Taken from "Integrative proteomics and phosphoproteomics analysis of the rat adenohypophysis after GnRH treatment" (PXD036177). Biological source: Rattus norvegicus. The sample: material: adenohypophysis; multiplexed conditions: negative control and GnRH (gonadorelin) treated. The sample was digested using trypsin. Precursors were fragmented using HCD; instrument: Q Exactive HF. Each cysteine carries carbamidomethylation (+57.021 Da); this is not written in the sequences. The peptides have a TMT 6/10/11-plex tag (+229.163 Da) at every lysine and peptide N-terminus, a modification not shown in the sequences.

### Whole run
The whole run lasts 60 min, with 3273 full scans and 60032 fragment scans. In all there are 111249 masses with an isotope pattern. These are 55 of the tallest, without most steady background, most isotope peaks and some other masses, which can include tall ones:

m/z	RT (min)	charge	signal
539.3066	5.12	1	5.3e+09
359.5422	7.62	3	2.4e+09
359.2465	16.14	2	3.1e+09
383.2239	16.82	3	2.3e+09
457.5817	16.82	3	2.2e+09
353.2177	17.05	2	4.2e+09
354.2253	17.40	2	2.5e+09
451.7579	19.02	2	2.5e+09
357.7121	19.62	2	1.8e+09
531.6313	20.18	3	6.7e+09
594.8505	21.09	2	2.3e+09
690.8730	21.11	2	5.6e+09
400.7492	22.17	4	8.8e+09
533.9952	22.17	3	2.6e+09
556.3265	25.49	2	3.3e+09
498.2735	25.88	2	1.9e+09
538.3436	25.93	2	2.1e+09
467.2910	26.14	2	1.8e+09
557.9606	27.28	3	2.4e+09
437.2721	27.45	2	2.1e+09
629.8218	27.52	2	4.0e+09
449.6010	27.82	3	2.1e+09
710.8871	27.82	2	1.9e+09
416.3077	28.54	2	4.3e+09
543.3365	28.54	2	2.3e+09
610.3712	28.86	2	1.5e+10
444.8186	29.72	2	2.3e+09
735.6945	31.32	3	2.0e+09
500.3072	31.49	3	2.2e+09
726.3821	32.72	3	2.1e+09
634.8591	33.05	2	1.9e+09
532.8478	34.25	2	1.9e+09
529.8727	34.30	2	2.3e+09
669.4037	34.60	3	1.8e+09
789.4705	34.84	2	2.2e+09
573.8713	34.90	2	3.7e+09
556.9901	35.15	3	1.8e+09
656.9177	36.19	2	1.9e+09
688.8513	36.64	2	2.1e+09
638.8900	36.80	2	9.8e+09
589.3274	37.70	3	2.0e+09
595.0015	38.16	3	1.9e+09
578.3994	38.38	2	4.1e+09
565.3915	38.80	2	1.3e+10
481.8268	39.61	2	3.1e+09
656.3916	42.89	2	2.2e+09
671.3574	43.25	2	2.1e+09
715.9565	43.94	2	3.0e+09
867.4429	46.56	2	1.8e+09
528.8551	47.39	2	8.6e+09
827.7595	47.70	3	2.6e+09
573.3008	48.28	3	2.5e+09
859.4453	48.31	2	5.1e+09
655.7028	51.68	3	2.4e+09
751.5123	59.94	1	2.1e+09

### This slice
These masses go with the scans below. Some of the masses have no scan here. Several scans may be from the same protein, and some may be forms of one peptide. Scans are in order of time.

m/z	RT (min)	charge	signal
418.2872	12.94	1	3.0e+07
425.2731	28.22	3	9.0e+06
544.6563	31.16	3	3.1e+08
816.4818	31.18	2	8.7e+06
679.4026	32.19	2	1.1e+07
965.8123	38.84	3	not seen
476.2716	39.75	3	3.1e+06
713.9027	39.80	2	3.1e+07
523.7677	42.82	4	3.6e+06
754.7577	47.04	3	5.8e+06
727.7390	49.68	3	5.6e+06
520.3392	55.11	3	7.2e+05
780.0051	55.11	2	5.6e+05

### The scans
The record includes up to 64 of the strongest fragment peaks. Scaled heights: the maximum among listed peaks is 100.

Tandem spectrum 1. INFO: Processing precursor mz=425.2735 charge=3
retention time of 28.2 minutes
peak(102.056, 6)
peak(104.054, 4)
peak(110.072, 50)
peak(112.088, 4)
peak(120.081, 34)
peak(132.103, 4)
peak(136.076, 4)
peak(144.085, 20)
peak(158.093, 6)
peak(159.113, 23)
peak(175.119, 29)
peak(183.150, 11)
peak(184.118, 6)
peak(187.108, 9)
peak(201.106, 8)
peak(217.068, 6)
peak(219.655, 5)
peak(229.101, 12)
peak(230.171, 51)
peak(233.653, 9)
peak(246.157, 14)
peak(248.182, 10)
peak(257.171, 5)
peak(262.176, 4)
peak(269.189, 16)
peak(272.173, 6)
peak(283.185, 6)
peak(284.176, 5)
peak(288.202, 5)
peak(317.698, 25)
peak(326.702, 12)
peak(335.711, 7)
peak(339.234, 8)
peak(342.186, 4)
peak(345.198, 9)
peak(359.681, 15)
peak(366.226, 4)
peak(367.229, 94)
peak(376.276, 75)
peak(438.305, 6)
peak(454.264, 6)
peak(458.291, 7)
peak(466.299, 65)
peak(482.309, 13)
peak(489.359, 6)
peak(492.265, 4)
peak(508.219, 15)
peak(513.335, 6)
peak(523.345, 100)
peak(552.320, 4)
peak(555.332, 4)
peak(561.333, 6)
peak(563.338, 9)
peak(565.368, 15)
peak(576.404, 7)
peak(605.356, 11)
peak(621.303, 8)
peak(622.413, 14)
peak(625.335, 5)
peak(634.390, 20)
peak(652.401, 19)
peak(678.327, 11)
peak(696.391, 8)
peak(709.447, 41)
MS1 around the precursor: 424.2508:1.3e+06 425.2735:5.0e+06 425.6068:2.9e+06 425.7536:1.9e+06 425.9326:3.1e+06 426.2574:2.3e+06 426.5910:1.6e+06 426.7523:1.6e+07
Peptide: HVVSVFK [99%]
Assigned peaks: 110.072 = immonium H, 120.081 = immonium F, 159.113 = int. VS-CO, 184.118 = b1^2+, 187.108 = int. VS, 230.171 = intact tag, 233.653 = b2^2+, 262.176 = y2^2+, 283.185 = b3^2+, 317.698 = b4-H2O^2+, 326.702 = b4^2+, 339.234 = a1, 367.229 = b1, 376.276 = y1, 438.305 = a2, 466.299 = b2, 523.345 = y2, 565.368 = b3, 622.413 = y3, 634.390 = b4-H2O, 652.401 = b4, 709.447 = y4

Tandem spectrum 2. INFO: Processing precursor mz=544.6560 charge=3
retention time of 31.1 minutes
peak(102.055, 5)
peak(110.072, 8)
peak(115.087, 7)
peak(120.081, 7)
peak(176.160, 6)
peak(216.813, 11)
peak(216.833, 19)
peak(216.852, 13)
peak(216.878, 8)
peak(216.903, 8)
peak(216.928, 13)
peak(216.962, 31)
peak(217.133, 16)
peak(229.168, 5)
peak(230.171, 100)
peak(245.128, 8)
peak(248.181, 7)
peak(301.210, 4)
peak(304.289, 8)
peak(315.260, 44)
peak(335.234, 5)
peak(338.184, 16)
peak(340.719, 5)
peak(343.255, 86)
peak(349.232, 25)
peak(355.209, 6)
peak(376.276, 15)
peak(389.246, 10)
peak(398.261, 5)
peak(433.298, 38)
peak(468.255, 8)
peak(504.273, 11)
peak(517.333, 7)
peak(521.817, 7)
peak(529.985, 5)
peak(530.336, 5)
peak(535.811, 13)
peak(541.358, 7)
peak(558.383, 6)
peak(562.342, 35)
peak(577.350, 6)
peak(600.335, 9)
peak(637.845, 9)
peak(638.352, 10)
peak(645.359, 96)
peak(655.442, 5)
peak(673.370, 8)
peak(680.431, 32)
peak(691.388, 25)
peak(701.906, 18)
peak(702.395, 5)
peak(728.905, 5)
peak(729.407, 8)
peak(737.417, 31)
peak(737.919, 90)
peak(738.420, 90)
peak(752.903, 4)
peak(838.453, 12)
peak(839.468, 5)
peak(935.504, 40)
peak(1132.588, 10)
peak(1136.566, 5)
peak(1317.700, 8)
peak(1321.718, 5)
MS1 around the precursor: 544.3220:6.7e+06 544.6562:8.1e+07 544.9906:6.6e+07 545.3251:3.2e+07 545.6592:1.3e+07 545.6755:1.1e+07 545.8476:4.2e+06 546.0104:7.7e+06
Peptide: IPTRPFEEGK [99%]
Assigned peaks: 102.055 = immonium E, 120.081 = immonium F, 217.133 = int. PF-CO, 230.171 = intact tag, 245.128 = int. PF, 315.260 = a1, 340.719 = b4-NH3^2+, 343.255 = b1, 349.232 = b4^2+, 355.209 = int. PTR, 376.276 = y1, 389.246 = b5-NH3^2+, 433.298 = y2, 468.255 = y6^2+, 535.811 = b7^2+, 541.358 = b3, 562.342 = y3, 600.335 = b8^2+, 645.359 = y9^2+, 673.370 = y4-H2O, 680.431 = b4-NH3, 691.388 = y4, 838.453 = y5, 935.504 = y6

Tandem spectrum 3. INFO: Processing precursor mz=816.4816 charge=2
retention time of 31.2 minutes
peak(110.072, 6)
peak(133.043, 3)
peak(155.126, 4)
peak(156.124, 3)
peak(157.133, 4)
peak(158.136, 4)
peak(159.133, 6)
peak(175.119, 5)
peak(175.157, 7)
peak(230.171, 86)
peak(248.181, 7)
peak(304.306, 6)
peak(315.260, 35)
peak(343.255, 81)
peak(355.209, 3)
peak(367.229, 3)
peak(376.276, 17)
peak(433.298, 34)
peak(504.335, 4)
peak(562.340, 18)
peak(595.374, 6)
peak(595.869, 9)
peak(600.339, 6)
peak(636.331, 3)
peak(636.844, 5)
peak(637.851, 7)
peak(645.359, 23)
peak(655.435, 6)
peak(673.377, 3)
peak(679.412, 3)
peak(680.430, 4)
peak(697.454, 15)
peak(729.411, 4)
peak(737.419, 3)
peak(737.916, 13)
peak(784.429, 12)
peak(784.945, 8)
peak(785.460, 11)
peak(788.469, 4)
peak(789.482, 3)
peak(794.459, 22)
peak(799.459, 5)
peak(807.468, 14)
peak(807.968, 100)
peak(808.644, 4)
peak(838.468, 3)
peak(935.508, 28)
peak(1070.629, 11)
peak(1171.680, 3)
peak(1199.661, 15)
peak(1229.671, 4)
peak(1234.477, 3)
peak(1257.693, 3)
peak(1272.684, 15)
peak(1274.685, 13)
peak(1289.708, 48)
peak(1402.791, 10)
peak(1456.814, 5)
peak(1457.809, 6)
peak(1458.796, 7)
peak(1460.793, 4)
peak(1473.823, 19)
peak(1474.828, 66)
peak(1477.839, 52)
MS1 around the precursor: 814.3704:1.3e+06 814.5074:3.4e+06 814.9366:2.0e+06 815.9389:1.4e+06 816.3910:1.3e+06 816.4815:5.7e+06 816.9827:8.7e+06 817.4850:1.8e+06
Same neutral mass as scan 2, at another charge and at about the same time. Shared peaks include that scan's b1, b8^2+, y1, y2, y3, y6 and y9^2+.
Peptide: IPTRPFEEGK [95%]
Assigned peaks: 230.171 = intact tag, 315.260 = a1, 343.255 = b1, 355.209 = int. PTR, 376.276 = y1, 433.298 = y2, 562.340 = y3, 600.339 = b8^2+, 636.844 = y9-NH3^2+, 645.359 = y9^2+, 673.377 = y4-H2O, 680.430 = b4-NH3, 697.454 = b4, 807.468 = parent-H2O^2+, 807.968 = parent-NH3^2+, 935.508 = y6, 1070.629 = b7, 1199.661 = b8, 1272.684 = y9-NH3, 1289.708 = y9

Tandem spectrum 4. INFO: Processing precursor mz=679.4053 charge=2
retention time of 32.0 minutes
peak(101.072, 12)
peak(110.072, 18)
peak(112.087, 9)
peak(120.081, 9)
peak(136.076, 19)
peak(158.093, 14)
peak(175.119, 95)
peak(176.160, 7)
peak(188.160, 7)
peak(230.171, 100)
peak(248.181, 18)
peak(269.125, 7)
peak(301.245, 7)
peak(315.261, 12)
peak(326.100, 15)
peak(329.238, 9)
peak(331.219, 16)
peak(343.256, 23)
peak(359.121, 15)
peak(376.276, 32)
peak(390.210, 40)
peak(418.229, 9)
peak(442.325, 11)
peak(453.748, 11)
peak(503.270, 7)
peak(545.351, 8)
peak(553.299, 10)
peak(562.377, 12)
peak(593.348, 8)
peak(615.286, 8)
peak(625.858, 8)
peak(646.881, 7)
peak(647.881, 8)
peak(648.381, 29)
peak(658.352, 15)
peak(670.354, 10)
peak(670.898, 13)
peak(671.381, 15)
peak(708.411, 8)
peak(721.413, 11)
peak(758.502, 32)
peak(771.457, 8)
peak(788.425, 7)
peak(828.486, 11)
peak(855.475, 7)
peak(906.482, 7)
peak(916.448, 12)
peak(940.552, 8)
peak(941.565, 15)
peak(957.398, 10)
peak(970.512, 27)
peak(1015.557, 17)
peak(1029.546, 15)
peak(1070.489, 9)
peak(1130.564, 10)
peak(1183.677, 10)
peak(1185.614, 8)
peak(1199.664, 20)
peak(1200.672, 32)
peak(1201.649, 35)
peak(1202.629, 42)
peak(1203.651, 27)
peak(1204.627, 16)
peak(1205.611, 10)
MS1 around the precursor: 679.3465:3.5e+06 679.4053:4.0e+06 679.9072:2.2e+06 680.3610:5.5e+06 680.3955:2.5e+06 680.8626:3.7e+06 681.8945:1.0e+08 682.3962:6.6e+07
Peptide: LVQNSGLIER [90%]
Assigned peaks: 101.072 = immonium Q, 112.087 = immonium R-NH3, 158.093 = y1-NH3, 175.119 = y1, 230.171 = intact tag, 315.261 = a1, 343.256 = b1, 442.325 = b2, 670.898 = parent-NH3^2+, 771.457 = b5, 788.425 = y7, 828.486 = b6, 941.565 = b7, 1015.557 = y9

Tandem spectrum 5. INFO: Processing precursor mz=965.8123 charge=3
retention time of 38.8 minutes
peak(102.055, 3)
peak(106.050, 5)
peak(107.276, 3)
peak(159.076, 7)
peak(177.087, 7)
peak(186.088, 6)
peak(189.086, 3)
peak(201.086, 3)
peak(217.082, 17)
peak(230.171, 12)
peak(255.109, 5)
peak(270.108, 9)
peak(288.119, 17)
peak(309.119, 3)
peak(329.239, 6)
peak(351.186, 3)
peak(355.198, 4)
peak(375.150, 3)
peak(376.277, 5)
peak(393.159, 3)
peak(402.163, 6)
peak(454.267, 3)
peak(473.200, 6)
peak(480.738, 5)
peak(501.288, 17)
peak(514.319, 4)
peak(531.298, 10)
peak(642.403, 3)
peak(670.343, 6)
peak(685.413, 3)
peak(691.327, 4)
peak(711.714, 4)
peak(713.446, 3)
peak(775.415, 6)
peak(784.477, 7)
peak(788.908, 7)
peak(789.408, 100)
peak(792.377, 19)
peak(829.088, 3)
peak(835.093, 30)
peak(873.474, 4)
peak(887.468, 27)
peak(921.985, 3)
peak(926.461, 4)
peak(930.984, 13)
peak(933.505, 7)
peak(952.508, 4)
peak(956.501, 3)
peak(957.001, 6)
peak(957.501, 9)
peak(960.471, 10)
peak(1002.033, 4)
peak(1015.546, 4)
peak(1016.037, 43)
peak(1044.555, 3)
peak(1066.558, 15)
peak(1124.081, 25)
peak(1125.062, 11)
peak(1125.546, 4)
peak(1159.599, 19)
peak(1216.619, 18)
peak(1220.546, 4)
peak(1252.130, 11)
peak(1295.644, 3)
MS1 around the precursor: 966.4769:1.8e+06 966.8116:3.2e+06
Peptide: VSDCTPAMEKPVSAVTDANASEAS [99%]
Assigned peaks: 102.055 = immonium E, 106.050 = y1, 159.076 = y2-H2O, 177.087 = y2, 186.088 = int. AN, 189.086 = int. TD-CO, 201.086 = int. EA, 217.082 = int. TD, 230.171 = intact tag, 288.119 = y3-H2O, 329.239 = b1, 355.198 = int. PVSA, 375.150 = y4-H2O, 393.159 = y4, 402.163 = int. TDAN, 454.267 = int. PVSAV, 531.298 = b3, 691.327 = b4, 789.408 = b10^2+, 792.377 = b5, 887.468 = b12^2+, 921.985 = b13-H2O^2+, 930.984 = b13^2+, 957.501 = b14-H2O^2+, 960.471 = b7, 1016.037 = b15^2+, 1066.558 = b16^2+, 1124.081 = b17^2+, 1159.599 = b18^2+, 1216.619 = b19^2+, 1220.546 = b9, 1252.130 = b20^2+, 1295.644 = b21^2+

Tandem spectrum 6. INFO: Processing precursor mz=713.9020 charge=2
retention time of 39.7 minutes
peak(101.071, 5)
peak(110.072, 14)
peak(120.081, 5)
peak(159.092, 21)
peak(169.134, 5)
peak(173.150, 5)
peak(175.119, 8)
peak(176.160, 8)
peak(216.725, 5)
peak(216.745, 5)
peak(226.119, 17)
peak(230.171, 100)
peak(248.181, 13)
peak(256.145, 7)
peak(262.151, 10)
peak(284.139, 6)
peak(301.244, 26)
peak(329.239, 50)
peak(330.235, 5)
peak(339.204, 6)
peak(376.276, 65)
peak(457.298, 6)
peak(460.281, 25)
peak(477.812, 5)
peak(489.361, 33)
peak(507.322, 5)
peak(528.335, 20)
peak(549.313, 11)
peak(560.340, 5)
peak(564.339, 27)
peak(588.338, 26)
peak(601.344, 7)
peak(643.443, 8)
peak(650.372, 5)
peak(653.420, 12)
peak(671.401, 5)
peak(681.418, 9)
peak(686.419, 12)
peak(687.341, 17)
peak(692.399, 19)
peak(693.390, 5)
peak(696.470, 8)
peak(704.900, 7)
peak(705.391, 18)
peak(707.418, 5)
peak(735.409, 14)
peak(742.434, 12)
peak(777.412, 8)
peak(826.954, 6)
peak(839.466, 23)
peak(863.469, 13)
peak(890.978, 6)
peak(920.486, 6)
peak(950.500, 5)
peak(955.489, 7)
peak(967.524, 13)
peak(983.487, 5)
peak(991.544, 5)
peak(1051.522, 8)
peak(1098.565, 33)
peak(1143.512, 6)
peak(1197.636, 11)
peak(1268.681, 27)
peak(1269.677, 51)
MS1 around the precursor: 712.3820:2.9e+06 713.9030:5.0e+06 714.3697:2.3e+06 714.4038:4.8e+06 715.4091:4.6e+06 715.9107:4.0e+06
Peptide: VMQFQGMK [99%]
Assigned peaks: 101.071 = immonium Q, 120.081 = immonium F, 230.171 = intact tag, 301.244 = a1, 329.239 = b1, 376.276 = y1, 460.281 = b2, 507.322 = y2, 560.340 = a3, 564.339 = y3, 588.338 = b3, 692.399 = y4, 704.900 = parent-H2O^2+, 705.391 = parent-NH3^2+, 707.418 = a4, 735.409 = b4, 839.466 = y5, 863.469 = b5, 920.486 = b6, 950.500 = y6-NH3, 967.524 = y6, 1051.522 = b7, 1098.565 = y7

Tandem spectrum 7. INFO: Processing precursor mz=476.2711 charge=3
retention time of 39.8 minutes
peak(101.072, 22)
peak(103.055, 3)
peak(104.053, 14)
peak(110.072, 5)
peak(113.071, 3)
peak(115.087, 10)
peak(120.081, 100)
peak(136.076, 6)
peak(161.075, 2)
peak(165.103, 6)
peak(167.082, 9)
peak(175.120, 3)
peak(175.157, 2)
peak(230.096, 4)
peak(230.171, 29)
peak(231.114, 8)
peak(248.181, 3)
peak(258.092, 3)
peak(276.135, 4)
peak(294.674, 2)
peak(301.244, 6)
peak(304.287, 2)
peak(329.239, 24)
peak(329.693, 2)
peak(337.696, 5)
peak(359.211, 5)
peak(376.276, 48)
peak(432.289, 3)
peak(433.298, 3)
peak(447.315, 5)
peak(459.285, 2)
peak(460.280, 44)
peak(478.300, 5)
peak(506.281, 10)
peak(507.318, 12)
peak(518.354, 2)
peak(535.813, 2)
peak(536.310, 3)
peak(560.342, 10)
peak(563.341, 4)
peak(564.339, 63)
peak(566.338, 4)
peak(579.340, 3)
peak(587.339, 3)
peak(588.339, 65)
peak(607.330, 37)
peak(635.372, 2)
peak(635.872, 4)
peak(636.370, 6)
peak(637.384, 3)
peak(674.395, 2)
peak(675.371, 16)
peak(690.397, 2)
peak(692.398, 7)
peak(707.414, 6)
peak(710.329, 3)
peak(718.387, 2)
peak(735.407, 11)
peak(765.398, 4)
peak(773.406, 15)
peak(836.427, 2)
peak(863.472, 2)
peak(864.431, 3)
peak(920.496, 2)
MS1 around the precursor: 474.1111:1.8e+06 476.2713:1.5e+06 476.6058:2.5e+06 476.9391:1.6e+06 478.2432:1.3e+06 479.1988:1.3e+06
Same neutral mass as scan 6, at another charge and at about the same time. The peaks in common include scan 6's b3, b4, b5, b6, y1, y2, y3 and y4.
Peptide: VMQFQGMK [99%]
Assigned peaks: 101.072 = immonium Q, 104.053 = immonium M, 120.081 = immonium F, 230.171 = intact tag, 276.135 = int. QF, 301.244 = a1, 329.239 = b1, 376.276 = y1, 432.289 = a2, 460.280 = b2, 507.318 = y2, 560.342 = a3, 564.339 = y3, 588.339 = b3, 675.371 = y4-NH3, 692.398 = y4, 707.414 = a4, 718.387 = b4-NH3, 735.407 = b4, 863.472 = b5, 920.496 = b6

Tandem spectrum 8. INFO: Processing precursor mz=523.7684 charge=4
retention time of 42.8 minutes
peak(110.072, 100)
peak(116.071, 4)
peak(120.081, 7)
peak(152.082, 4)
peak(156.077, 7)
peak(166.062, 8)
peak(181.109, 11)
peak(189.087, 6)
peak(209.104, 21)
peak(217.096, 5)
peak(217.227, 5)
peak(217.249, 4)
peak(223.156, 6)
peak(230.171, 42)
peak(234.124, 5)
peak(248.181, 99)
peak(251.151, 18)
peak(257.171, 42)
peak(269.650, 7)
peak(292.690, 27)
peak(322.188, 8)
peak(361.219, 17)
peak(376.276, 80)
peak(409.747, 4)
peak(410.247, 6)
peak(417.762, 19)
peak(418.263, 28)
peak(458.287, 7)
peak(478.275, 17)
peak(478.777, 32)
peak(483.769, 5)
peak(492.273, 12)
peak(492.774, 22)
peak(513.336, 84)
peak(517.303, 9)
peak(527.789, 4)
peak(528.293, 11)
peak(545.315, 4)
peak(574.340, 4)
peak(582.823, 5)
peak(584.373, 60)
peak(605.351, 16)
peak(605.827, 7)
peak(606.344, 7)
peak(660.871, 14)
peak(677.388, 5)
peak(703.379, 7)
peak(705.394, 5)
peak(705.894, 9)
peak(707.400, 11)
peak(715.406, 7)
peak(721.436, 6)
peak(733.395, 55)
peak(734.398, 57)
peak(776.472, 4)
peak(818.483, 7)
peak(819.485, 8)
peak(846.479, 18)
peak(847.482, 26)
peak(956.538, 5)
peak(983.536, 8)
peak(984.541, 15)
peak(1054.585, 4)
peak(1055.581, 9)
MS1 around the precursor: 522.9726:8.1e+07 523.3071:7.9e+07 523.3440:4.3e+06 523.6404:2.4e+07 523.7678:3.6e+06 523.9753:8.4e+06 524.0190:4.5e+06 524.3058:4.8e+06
Peptide: HGNMEEAEHLLQDAIR [50%]
Assigned peaks: 110.072 = immonium H, 230.171 = intact tag, 269.650 = b3^2+, 715.406 = y6

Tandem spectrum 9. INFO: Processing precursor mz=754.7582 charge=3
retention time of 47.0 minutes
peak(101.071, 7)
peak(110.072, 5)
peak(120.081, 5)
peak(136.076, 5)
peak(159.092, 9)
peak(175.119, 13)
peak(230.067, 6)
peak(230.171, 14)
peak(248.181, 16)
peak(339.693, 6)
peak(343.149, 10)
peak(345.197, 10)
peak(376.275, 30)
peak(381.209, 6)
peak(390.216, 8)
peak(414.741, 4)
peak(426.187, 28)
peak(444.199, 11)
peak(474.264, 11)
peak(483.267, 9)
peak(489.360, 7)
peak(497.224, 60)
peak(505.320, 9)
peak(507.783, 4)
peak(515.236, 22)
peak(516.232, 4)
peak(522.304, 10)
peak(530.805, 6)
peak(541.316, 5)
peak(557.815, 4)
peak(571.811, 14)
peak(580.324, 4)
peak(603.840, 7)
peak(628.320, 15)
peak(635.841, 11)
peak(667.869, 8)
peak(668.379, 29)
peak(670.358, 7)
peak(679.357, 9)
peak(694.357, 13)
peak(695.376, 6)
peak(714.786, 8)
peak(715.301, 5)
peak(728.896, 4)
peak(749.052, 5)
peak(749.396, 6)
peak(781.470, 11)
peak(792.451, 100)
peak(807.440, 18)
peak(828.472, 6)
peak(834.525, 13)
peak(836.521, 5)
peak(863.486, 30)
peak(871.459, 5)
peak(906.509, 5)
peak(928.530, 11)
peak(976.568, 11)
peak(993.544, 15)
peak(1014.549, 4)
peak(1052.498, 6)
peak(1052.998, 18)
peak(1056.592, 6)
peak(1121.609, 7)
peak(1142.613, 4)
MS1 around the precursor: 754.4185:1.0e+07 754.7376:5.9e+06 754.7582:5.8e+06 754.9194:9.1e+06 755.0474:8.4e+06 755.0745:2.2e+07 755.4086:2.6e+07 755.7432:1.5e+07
Peptide: DPVHTVSLQQFIYEK [99%]
Assigned peaks: 101.071 = immonium Q, 110.072 = immonium H, 120.081 = immonium F, 136.076 = immonium Y, 230.171 = intact tag, 339.693 = b4^2+, 345.197 = b1, 376.275 = y1, 381.209 = b5-H2O^2+, 390.216 = b5^2+, 474.264 = b7-H2O^2+, 483.267 = b7^2+, 505.320 = y2, 530.805 = b8-H2O^2+, 541.316 = b3, 603.840 = b9^2+, 667.869 = b10^2+, 668.379 = y3, 781.470 = y4, 928.530 = y5, 1056.592 = y6

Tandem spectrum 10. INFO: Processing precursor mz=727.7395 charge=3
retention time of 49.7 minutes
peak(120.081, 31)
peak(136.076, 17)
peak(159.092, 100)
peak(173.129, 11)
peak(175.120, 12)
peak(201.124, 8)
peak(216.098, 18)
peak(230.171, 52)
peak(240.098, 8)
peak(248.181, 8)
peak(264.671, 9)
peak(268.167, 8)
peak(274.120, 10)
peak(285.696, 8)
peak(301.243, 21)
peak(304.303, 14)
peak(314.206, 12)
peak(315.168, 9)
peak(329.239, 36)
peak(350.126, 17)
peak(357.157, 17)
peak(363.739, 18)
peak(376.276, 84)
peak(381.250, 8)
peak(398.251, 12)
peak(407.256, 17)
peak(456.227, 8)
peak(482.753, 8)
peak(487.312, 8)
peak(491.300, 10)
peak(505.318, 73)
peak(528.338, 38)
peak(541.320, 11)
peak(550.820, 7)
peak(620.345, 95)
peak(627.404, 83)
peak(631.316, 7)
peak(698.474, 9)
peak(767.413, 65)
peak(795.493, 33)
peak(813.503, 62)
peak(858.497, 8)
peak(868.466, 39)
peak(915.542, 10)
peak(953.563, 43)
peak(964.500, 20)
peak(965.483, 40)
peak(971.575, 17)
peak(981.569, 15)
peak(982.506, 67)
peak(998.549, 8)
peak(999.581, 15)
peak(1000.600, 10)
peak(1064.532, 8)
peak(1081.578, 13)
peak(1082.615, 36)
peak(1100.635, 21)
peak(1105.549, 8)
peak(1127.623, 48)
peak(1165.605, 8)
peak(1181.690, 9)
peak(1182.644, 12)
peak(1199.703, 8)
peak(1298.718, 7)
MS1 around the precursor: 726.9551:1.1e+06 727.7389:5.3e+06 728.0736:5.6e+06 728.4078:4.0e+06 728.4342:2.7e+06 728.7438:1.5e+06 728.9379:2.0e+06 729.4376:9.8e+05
Peptide: GIQVVSWTVNTFDEK [99%]
Assigned peaks: 120.081 = immonium F, 159.092 = immonium W, 173.129 = int. TV-CO, 201.124 = int. TV, 216.098 = int. NT, 230.171 = intact tag, 274.120 = int. SW, 315.168 = int. TVN, 376.276 = y1, 482.753 = y6-H2O^2+, 487.312 = y2-H2O, 505.318 = y2, 528.338 = b3, 620.345 = y3, 627.404 = b4, 767.413 = y4, 795.493 = b6-H2O, 813.503 = b6, 868.466 = y5, 964.500 = y6-H2O, 965.483 = y6-NH3, 981.569 = b7-H2O, 982.506 = y6, 999.581 = b7, 1081.578 = y7, 1082.615 = b8-H2O, 1100.635 = b8, 1165.605 = y8-NH3, 1181.690 = b9-H2O, 1199.703 = b9

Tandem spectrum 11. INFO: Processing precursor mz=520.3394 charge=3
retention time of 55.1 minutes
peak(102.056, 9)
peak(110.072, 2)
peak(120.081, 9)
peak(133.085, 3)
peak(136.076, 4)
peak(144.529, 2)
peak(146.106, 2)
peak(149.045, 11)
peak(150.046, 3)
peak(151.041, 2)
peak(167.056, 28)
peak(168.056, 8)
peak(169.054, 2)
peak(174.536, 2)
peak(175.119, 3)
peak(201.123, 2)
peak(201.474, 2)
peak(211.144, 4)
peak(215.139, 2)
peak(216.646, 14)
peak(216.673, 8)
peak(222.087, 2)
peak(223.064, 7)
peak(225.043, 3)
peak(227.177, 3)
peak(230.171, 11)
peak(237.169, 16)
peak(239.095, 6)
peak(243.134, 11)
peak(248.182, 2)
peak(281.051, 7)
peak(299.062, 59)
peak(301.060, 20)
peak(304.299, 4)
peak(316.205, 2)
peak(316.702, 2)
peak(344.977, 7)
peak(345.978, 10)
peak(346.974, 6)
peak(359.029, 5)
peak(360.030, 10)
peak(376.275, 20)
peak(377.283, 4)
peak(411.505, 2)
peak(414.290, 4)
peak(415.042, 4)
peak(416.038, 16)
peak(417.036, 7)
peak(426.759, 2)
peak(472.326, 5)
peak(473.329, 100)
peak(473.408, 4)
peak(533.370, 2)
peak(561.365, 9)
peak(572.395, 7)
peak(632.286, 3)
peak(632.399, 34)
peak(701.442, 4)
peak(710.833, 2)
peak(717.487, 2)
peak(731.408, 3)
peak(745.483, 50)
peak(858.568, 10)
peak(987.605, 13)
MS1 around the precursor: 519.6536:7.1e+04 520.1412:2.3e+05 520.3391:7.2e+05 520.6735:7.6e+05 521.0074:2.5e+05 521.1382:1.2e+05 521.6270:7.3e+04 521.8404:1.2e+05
Peptide: ALFALLEVPK [99%]
Assigned peaks: 102.056 = immonium E, 120.081 = immonium F, 215.139 = int. LE-CO, 227.177 = int. LL, 230.171 = intact tag, 237.169 = y2^2+, 243.134 = int. LE, 376.275 = y1, 414.290 = b2, 473.329 = y2, 533.370 = a3, 561.365 = b3, 572.395 = y3, 632.399 = b4, 701.442 = y4, 717.487 = a5, 745.483 = b5, 858.568 = b6, 987.605 = b7

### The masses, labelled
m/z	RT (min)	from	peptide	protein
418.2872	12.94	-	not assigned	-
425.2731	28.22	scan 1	HVVSVFK	Fryl
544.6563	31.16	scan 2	IPTRPFEEGK	Gorasp2
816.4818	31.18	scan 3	IPTRPFEEGK	Gorasp2
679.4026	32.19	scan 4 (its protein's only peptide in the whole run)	LVQNSGLIER	Zscan26 (rests on one peptide)
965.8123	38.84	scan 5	VSDCTPAMEKPVSAVTDANASEAS	Gorasp2
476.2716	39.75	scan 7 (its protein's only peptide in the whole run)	VMQFQGMK	Lgmn (rests on one peptide)
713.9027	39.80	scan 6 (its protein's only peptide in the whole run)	VMQFQGMK	Lgmn (rests on one peptide)
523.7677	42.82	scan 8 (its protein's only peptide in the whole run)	HGNMEEAEHLLQDAIR (uncertain)	Prpf39, if the peptide is right (rests on one peptide)
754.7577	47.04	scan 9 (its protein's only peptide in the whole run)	DPVHTVSLQQFIYEK	Ipo11 (rests on one peptide)
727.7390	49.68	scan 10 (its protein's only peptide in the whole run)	GIQVVSWTVNTFDEK	Gde1 (rests on one peptide)
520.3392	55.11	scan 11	ALFALLEVPK	Fryl
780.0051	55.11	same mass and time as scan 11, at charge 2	ALFALLEVPK	Fryl

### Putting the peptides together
- Scans 1 and 11: 2 peptides of FRY like transcription coactivator (Fryl, D3ZQY4). These scans cover residues 827-836 and 1902-1908 of its 3118 residues.
- Scans 2, 3 and 5: 2 peptides of Golgi reassembly stacking protein 2 (Gorasp2, A0A8I6A616). These scans cover residues 202-211 and 431-454 of its 454 residues.